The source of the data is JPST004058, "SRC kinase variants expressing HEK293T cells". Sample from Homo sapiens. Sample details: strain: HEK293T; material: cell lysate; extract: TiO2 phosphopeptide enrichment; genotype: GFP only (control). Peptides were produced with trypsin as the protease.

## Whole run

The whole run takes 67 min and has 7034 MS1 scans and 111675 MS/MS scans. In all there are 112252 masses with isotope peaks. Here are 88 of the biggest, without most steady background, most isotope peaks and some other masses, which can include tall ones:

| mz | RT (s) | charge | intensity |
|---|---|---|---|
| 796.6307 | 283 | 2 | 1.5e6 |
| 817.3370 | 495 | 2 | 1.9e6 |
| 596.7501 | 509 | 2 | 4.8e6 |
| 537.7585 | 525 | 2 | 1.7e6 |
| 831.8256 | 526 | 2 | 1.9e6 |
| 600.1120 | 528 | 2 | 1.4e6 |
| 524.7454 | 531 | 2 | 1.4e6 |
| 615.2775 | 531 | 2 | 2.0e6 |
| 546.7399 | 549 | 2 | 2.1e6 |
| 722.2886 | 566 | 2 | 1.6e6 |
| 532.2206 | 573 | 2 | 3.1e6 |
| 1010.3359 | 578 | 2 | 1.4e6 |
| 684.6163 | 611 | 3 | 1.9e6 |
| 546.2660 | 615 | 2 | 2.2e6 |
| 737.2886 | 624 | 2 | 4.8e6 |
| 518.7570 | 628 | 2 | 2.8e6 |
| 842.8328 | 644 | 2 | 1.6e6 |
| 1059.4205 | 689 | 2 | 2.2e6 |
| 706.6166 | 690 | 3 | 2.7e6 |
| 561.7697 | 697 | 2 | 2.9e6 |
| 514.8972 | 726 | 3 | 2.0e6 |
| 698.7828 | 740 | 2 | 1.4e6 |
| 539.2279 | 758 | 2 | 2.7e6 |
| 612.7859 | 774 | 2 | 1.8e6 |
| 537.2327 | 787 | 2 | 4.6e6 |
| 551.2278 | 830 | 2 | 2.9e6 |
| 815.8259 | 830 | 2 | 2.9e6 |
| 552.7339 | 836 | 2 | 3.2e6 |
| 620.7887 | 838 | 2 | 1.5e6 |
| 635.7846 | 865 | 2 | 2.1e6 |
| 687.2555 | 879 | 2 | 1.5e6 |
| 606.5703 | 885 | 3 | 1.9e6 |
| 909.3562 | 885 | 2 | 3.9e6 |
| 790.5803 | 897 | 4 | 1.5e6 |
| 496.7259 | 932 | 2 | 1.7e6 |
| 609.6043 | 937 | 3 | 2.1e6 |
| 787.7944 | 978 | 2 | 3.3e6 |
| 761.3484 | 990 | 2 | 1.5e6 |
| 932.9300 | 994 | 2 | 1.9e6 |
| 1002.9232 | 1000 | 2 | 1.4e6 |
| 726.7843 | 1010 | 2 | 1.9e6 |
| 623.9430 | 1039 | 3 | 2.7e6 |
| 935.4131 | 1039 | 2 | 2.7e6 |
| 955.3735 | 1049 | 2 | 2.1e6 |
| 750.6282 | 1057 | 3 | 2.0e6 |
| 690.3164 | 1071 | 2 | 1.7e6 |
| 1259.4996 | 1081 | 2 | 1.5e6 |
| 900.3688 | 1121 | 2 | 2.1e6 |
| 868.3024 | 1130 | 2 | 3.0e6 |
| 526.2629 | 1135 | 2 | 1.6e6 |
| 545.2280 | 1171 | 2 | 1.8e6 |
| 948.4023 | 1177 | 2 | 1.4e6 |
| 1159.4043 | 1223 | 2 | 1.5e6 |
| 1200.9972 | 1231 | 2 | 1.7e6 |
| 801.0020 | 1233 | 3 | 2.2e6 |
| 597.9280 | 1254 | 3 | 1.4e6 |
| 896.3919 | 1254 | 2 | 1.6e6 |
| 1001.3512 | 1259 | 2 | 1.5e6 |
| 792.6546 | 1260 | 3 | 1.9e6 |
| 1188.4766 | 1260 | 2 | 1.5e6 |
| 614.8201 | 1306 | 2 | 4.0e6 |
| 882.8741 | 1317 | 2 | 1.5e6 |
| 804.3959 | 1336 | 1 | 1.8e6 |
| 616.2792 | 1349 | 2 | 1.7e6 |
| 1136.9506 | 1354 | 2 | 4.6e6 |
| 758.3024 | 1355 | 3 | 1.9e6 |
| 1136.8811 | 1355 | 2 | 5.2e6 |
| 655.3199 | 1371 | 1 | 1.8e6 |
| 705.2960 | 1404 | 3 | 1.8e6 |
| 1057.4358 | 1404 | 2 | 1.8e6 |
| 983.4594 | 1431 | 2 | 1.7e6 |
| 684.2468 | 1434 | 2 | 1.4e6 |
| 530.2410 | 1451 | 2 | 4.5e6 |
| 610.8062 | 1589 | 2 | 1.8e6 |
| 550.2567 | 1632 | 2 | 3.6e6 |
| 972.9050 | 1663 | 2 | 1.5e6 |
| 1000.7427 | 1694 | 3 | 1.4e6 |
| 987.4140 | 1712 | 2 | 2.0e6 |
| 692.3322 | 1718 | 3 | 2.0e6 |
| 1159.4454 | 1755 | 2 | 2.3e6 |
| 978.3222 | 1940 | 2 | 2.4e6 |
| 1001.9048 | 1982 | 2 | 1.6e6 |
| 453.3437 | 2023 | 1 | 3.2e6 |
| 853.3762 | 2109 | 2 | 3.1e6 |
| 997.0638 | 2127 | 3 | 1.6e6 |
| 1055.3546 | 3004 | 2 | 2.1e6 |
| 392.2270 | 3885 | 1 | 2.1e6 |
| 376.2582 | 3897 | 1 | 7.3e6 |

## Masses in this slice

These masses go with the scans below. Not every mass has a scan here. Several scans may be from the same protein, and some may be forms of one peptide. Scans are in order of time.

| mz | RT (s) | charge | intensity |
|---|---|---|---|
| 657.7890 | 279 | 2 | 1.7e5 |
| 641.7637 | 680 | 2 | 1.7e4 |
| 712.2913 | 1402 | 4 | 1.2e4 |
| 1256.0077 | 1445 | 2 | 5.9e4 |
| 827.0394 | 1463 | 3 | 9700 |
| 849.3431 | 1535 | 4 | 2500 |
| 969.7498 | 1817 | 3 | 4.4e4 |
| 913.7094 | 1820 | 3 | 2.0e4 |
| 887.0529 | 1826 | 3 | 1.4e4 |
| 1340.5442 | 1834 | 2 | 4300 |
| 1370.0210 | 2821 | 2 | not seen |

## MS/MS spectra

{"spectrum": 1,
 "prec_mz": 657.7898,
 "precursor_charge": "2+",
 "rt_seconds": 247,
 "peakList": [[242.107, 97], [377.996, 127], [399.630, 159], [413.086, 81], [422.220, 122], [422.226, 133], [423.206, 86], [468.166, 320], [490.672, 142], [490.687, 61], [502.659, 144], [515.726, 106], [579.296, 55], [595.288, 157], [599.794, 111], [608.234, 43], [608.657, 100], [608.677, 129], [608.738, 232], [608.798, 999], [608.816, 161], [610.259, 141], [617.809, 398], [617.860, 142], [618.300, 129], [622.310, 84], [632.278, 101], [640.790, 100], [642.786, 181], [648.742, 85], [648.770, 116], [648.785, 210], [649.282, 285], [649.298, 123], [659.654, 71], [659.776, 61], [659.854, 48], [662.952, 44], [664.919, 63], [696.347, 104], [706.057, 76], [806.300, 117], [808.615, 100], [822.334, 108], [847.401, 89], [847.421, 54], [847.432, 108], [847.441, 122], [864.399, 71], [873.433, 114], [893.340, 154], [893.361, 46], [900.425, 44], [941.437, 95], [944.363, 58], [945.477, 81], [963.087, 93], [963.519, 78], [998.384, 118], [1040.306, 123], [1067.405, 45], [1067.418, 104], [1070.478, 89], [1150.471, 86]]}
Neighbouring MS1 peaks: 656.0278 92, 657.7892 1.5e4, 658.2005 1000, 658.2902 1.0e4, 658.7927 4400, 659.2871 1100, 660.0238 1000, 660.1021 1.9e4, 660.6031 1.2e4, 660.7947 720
Proposed sequence: SGRS[Phospho]PQEASSTK
Reliability: 0.80
Also possible: S[Phospho]GRSPQEASSTK - 0.20
Localization is not certain.
From: Protein lin-28 homolog B (LIN28B, Q6ZN17)
Ions assigned for the leading candidate: [(422.226, "y4"), (622.310, "y6"), (847.421, "y8"), (468.166, "b4"), (822.334, "b7"), (893.361, "b8"), (490.687, "b9²⁺"), (1067.418, "b10"), (595.288, "b6-H3PO4"), (1070.478, "b11-H3PO4"), (1150.471, "b11-H2O"), (608.798, "parent-H3PO4²⁺"), (648.785, "parent-H2O²⁺"), (649.282, "parent-NH3²⁺")]

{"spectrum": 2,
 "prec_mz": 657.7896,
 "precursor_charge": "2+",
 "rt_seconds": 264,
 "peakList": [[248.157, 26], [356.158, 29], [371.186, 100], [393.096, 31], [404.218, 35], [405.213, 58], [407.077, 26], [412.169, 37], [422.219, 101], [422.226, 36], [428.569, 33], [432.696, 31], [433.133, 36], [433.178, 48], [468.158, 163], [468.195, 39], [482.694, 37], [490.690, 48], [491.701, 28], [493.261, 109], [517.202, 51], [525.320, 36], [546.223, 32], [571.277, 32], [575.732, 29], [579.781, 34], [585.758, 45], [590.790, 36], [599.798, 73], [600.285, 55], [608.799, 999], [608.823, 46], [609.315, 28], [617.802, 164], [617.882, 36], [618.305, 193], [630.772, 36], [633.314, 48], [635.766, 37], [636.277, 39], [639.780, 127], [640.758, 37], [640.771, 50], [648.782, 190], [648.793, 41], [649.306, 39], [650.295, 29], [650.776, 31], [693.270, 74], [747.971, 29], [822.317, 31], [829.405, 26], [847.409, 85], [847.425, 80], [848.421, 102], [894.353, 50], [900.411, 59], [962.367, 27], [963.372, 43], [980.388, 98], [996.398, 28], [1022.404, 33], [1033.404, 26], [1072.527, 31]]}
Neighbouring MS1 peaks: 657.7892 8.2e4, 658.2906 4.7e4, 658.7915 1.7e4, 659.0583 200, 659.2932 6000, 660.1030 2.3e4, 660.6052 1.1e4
Proposed sequence: SGRS[Phospho]PQEASSTK
Reliability: 0.98
Also possible: n/a
From: Protein lin-28 homolog B (LIN28B, Q6ZN17)
Ions assigned: [(248.157, "y2"), (422.226, "y4"), (493.261, "y5"), (847.409, "y8"), (585.758, "y10²⁺"), (468.158, "b4"), (693.270, "b6"), (822.317, "b7"), (980.388, "b9"), (490.690, "b9²⁺"), (404.218, "y4-H2O"), (829.405, "y8-H2O"), (996.398, "y9-H2O"), (1072.527, "y10-H3PO4"), (962.367, "b9-H2O"), (963.372, "b9-NH3"), (575.732, "b11-H2O²⁺"), (608.799, "parent-H3PO4²⁺"), (648.782, "parent-H2O²⁺")]

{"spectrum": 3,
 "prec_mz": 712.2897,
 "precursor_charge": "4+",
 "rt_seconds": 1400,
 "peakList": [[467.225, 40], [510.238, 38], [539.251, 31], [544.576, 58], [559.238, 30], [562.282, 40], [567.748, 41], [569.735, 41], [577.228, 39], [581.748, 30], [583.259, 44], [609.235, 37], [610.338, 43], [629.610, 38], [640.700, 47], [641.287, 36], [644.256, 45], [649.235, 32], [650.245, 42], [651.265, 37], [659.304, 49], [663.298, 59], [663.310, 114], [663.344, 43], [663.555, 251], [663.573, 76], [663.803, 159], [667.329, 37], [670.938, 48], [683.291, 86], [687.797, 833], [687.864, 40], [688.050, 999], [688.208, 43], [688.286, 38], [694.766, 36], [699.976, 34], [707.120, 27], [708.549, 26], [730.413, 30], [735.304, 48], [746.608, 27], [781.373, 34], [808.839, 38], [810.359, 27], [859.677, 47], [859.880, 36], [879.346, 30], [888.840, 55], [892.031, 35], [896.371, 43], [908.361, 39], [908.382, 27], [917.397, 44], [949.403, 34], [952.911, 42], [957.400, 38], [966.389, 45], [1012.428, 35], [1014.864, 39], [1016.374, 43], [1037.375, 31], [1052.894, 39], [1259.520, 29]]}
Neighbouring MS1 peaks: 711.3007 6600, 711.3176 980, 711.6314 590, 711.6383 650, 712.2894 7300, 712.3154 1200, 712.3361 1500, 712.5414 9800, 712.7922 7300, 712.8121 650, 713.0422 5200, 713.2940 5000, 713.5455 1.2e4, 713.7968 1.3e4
Proposed sequence: RLPQDHADS[Phospho]C[Carbamidomethyl]VVSS[Phospho]DDEELSRDR
Reliability: 0.45
Also possible: RLPQDHADS[Phospho]C[Carbamidomethyl]VVS[Phospho]SDDEELSRDR - 0.35; RLPQDHADSC[Carbamidomethyl]VVS[Phospho]S[Phospho]DDEELSRDR - 0.05
Localization is not certain.
From: E3 ubiquitin-protein ligase RNF4 (RNF4, P78317)
Ions assigned for the leading candidate: [(510.238, "y8²⁺"), (567.748, "y9²⁺"), (651.265, "y10²⁺"), (694.766, "y11²⁺"), (1014.864, "y16²⁺"), (610.338, "b5"), (467.225, "b8²⁺"), (559.238, "y9-NH3²⁺"), (735.304, "y12-H2O²⁺"), (908.361, "y15-H3PO4²⁺"), (581.748, "b10-H3PO4²⁺"), (687.797, "parent-H3PO4⁴⁺"), (688.050, "parent-H3PO4⁴⁺ isotope")]

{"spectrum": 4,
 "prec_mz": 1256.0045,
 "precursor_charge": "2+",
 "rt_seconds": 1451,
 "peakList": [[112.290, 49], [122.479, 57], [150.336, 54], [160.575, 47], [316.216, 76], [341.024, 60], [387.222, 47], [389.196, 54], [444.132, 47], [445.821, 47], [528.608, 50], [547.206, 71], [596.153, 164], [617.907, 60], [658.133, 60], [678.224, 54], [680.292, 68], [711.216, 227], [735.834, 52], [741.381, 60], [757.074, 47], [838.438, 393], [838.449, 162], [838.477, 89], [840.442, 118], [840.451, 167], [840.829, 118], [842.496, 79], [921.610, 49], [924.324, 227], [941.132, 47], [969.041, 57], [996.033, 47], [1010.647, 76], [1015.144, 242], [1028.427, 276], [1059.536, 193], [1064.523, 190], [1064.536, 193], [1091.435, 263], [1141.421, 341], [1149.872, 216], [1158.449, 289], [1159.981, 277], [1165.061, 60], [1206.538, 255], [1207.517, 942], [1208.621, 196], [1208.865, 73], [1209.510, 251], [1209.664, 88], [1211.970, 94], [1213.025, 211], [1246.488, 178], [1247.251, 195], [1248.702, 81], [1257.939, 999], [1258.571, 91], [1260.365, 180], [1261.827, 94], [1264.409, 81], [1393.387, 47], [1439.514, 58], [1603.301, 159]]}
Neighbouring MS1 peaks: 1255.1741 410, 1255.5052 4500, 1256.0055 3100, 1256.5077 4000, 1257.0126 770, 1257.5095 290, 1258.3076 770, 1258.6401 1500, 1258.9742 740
Proposed sequence: unassigned

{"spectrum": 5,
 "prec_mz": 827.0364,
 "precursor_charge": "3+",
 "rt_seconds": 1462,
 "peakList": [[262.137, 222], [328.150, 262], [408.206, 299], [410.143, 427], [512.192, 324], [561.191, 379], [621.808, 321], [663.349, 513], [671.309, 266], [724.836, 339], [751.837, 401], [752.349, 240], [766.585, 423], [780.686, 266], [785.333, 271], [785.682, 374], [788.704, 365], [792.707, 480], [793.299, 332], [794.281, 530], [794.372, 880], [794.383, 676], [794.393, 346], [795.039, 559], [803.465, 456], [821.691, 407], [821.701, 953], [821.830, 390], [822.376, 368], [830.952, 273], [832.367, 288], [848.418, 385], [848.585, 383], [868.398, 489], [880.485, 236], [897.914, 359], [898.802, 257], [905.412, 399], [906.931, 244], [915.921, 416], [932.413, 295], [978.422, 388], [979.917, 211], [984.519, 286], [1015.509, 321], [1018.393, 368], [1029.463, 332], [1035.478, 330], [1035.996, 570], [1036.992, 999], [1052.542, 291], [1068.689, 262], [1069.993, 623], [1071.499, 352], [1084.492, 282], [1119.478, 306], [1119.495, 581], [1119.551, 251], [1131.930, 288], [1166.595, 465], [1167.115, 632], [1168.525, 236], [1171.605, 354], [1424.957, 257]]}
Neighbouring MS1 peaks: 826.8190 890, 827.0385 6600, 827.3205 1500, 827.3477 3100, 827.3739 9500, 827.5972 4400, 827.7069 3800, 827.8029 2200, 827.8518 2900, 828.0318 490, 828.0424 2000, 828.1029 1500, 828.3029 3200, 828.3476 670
Proposed sequence: NKS[Phospho]PAAVTEPETNKFDSTGYDK
Reliability: 0.90
Also possible: n/a
From: Katanin p60 ATPase-containing subunit A1 (KATNA1, O75449)
Ions assigned: [(262.137, "y2"), (785.333, "y7"), (932.413, "y8"), (915.921, "y16²⁺"), (1035.478, "y19²⁺"), (410.143, "b3"), (978.422, "b9"), (905.412, "b16²⁺"), (906.931, "y16-H2O²⁺"), (1069.993, "y20-H3PO4²⁺"), (832.367, "b8-NH3"), (794.383, "parent-H3PO4³⁺")]

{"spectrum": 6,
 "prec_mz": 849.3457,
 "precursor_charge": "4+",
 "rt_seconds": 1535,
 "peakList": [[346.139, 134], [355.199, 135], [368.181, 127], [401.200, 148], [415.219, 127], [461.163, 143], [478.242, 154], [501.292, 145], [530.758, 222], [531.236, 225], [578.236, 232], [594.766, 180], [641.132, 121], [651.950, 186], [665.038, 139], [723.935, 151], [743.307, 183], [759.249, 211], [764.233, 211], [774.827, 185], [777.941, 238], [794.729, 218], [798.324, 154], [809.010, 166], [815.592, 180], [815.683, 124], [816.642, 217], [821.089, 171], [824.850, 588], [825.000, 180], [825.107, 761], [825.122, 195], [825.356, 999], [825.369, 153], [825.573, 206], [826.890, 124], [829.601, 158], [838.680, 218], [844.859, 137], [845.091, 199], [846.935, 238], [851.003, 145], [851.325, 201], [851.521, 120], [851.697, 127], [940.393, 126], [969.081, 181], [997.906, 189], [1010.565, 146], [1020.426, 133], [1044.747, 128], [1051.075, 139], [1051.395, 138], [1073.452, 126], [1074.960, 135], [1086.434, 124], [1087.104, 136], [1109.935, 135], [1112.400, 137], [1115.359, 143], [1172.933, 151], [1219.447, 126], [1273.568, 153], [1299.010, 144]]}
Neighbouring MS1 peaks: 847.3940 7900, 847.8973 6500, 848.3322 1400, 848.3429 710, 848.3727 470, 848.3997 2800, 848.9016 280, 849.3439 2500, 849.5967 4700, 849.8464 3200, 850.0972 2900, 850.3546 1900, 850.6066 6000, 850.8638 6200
Proposed sequence: HEEQQRELEEEEENSDEDELDS[Phospho]HTMVK
Reliability: 0.30
Also possible: HEEQQRELEEEEENS[Phospho]DEDELDSHTMVK - 0.20; HEEQQRELEEEEENSDEDELDSHT[Phospho]MVK - 0.10
Localization is not certain.
From: Serine/threonine-protein kinase 3 (STK3, Q13188), if the peptide is right
Ions assigned for the leading candidate: [(1172.933, "y19²⁺"), (1086.434, "y26³⁺"), (774.827, "b12-H2O²⁺"), (940.393, "b15-NH3²⁺"), (997.906, "b16-NH3²⁺"), (824.850, "parent-H3PO4⁴⁺"), (845.091, "parent-NH3⁴⁺"), (825.107, "parent-H3PO4⁴⁺ isotope"), (825.356, "parent-H3PO4⁴⁺ 2nd isotope")]

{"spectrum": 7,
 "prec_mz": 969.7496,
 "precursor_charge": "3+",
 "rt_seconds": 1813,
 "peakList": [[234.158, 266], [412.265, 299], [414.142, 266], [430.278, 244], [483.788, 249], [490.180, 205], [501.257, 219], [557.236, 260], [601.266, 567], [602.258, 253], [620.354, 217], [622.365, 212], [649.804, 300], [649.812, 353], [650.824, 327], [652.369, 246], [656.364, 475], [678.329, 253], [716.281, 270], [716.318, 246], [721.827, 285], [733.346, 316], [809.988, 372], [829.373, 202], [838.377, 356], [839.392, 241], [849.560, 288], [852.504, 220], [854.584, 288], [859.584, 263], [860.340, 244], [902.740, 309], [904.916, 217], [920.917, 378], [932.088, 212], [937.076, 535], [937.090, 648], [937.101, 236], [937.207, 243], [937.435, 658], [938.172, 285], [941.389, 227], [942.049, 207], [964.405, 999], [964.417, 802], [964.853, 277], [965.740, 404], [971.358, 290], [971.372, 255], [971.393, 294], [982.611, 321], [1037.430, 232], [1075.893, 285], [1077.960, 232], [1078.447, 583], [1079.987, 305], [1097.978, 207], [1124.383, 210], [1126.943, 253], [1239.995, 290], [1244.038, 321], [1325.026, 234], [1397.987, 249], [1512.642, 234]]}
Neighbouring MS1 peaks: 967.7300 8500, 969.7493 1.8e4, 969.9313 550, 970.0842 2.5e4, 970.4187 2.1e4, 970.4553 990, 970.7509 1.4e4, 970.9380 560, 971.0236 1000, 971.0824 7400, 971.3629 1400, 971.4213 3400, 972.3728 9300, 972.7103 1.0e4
Proposed sequence: NKQDDDLNC[Carbamidomethyl]EPLS[Phospho]PHNIT[Phospho]PEPVSK
Reliability: 0.90
Also possible: n/a
From: Activating transcription factor 7-interacting protein 1 (ATF7IP, Q6VMQ6)
Ions assigned: [(656.364, "y6"), (649.812, "y11²⁺"), (838.377, "y14²⁺"), (601.266, "b5"), (716.281, "b6"), (829.373, "b7"), (721.827, "b12²⁺"), (937.090, "parent-H3PO4³⁺")]

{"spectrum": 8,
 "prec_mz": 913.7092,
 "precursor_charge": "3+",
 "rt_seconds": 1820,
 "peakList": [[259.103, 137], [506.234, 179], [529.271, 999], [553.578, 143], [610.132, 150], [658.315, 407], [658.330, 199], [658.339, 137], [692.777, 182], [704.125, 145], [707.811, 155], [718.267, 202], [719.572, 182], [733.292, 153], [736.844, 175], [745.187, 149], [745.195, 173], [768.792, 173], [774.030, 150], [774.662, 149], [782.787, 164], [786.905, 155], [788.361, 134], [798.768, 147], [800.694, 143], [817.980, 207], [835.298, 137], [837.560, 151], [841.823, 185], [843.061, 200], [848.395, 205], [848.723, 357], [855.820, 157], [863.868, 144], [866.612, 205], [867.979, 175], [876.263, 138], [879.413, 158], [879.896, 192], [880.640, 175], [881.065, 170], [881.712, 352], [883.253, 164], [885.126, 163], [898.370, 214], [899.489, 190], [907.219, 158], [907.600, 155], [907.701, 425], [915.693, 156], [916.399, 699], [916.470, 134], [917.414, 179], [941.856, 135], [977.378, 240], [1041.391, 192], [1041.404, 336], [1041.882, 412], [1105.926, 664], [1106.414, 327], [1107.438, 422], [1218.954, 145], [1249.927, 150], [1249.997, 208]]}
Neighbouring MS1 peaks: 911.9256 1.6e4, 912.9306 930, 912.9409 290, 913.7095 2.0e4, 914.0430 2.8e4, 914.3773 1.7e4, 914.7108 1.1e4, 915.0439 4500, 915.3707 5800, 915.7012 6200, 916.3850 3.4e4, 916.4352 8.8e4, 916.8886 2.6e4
Proposed sequence: LES[Phospho]TARPSES[Phospho]SEEFLEEEPEQR
Reliability: 0.15
Also possible: LES[Phospho]TARPSESS[Phospho]EEFLEEEPEQR - 0.15; LES[Phospho]TARPS[Phospho]ESSEEFLEEEPEQR - 0.10; LESTARPS[Phospho]ESS[Phospho]EEFLEEEPEQR - 0.10
Localization is not certain.
From: Soluble lamin-associated protein of 75 kDa (FAM169A, Q9Y6X4), if the peptide is right
Ions assigned for the leading candidate: [(529.271, "y4"), (658.315, "y5"), (916.399, "y7"), (855.820, "b14²⁺"), (1041.404, "b17²⁺"), (1105.926, "b18²⁺"), (1218.954, "b20²⁺"), (506.234, "y8-H2O²⁺"), (733.292, "b13-H3PO4²⁺"), (907.701, "parent-H2O³⁺")]

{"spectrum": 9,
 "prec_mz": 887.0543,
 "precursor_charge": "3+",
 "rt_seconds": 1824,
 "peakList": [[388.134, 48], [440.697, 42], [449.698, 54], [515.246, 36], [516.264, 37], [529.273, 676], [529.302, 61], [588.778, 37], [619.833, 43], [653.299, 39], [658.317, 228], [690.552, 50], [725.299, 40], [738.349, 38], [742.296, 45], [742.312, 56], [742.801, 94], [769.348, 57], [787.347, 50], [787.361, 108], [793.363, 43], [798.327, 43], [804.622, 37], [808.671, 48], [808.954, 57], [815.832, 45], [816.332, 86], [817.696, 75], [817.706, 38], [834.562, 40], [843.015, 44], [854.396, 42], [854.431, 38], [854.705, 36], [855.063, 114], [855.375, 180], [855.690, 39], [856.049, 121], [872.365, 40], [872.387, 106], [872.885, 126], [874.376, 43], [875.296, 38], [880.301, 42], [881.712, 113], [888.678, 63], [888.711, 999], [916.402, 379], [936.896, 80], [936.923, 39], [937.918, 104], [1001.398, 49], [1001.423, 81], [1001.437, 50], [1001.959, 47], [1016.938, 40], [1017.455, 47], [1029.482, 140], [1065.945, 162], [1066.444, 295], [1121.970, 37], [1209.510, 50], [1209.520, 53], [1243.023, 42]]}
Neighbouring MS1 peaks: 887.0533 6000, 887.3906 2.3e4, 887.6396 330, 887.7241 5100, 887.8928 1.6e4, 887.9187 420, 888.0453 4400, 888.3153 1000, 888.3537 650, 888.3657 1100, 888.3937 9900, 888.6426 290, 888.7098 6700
Proposed sequence: LESTARPSESS[Phospho]EEFLEEEPEQR
Reliability: 0.30
Also possible: LESTARPSES[Phospho]SEEFLEEEPEQR - 0.25; LESTARPS[Phospho]ESSEEFLEEEPEQR - 0.20; LES[Phospho]TARPSESSEEFLEEEPEQR - 0.10
Localization is not certain.
From: Soluble lamin-associated protein of 75 kDa (FAM169A, Q9Y6X4)
Ions assigned for the leading candidate: [(529.273, "y4"), (658.317, "y5"), (787.361, "y6"), (916.402, "y7"), (1029.482, "y8"), (515.246, "y8²⁺"), (588.778, "y9²⁺"), (653.299, "y10²⁺"), (1001.398, "y16²⁺"), (742.296, "b13²⁺"), (815.832, "b14²⁺"), (872.387, "b15²⁺"), (936.896, "b16²⁺"), (1001.423, "b17²⁺"), (1065.945, "b18²⁺"), (1243.023, "b21²⁺"), (769.348, "y6-H2O"), (449.698, "y7-H2O²⁺"), (1016.938, "b18-H3PO4²⁺"), (854.396, "parent-H3PO4³⁺"), (388.134, "internal EEE"), (816.332, "b14²⁺ isotope"), (872.885, "b15²⁺ isotope"), (1066.444, "b18²⁺ isotope")]

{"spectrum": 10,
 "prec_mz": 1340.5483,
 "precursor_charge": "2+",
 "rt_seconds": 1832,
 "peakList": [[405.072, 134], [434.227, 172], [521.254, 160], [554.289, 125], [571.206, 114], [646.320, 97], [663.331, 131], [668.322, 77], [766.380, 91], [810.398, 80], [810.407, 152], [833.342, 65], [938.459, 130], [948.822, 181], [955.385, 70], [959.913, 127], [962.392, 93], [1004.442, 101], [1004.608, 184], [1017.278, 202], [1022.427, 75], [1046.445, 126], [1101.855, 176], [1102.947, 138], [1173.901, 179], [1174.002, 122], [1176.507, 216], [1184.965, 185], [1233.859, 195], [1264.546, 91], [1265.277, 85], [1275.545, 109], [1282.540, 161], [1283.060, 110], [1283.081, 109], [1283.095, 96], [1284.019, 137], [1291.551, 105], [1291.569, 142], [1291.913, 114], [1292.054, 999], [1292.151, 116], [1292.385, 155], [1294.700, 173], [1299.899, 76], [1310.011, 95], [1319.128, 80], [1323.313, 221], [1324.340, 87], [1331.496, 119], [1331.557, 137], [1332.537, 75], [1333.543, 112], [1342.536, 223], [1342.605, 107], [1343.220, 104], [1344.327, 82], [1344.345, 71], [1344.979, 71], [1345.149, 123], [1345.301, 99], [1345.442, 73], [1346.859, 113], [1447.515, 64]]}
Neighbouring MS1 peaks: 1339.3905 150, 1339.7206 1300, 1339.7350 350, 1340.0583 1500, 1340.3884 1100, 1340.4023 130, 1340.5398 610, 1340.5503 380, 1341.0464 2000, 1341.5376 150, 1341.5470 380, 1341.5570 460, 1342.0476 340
Proposed sequence: NQSEEQSEASS[Phospho]EQLDQFTQSAEK
Reliability: 0.25
Also possible: NQSEEQSEAS[Phospho]SEQLDQFTQSAEK - 0.20; NQSEEQS[Phospho]EASSEQLDQFTQSAEK - 0.10
Localization is not certain.
From: Soluble lamin-associated protein of 75 kDa (FAM169A, Q9Y6X4), if the peptide is right
Ions assigned for the leading candidate: [(434.227, "y4"), (663.331, "y6"), (810.398, "y7"), (938.459, "y8"), (1102.947, "y19-NH3²⁺"), (571.206, "b5-NH3"), (1291.551, "parent-H3PO4²⁺"), (1331.557, "parent-H2O²⁺")]

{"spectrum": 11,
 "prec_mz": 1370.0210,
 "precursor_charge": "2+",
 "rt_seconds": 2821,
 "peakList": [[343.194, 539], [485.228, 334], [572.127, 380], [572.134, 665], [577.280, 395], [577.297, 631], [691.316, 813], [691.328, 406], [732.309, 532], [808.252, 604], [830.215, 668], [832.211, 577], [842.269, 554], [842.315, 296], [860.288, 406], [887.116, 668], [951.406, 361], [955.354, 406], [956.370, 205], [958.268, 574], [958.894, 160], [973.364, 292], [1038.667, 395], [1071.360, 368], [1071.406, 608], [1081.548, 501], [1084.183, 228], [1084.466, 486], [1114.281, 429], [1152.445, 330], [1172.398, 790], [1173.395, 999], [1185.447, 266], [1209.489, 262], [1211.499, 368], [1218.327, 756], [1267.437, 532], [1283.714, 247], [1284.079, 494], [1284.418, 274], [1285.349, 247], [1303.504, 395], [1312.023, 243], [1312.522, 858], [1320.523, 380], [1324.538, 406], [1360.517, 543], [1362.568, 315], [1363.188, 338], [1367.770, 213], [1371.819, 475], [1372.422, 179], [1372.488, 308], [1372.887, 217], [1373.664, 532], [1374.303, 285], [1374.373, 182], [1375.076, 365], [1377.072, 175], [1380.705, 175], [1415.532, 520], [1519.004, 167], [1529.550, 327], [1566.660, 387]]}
Proposed sequence: S[Phospho]SSDDEEQLTELDEEMENEIC[Carbamidomethyl]R as its M+1 isotope
Reliability: 0.70
Also possible: SSS[Phospho]DDEEQLTELDEEMENEIC[Carbamidomethyl]R as its M+1 isotope - 0.10; SS[Phospho]SDDEEQLTELDEEMENEIC[Carbamidomethyl]R as its M+1 isotope - 0.10
Localization is not certain.
From: Protein SAAL1 (SAAL1, Q96ER3)
Ions assigned for the leading candidate: [(577.280, "y4"), (691.316, "y5"), (951.406, "y7"), (1209.489, "y9"), (1324.538, "y10"), (1566.660, "y12"), (572.127, "b5"), (830.215, "b7"), (958.268, "b8"), (1071.360, "b9"), (1172.398, "b10"), (1529.550, "b13"), (860.288, "b8-H3PO4"), (973.364, "b9-H3PO4"), (1284.418, "b11-NH3"), (1320.523, "parent-H3PO4²⁺"), (1360.517, "parent-H2O²⁺"), (1173.395, "b10 isotope")]

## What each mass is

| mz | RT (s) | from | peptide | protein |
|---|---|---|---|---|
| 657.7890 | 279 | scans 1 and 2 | SGRS[Phospho]PQEASSTK | LIN28B |
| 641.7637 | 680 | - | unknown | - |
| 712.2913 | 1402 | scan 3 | RLPQDHADS[Phospho]C[Carbamidomethyl]VVSS[Phospho]DDEELSRDR (site uncertain) | RNF4 |
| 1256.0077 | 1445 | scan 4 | unknown | - |
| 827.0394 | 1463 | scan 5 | NKS[Phospho]PAAVTEPETNKFDSTGYDK | KATNA1 |
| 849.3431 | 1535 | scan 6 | HEEQQRELEEEEENSDEDELDS[Phospho]HTMVK (only a guess) | STK3, if the peptide is right |
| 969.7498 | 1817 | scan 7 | NKQDDDLNC[Carbamidomethyl]EPLS[Phospho]PHNIT[Phospho]PEPVSK | ATF7IP |
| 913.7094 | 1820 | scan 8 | LES[Phospho]TARPSES[Phospho]SEEFLEEEPEQR (only a guess) | FAM169A, if the peptide is right |
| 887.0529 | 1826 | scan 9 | LESTARPSESS[Phospho]EEFLEEEPEQR (site uncertain) | FAM169A |
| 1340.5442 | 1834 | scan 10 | NQSEEQSEASS[Phospho]EQLDQFTQSAEK (only a guess) | FAM169A, if the peptide is right |
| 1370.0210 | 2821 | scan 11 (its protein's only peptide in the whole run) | S[Phospho]SSDDEEQLTELDEEMENEIC[Carbamidomethyl]R as its M+1 isotope (site uncertain) | SAAL1 (rests on one peptide) |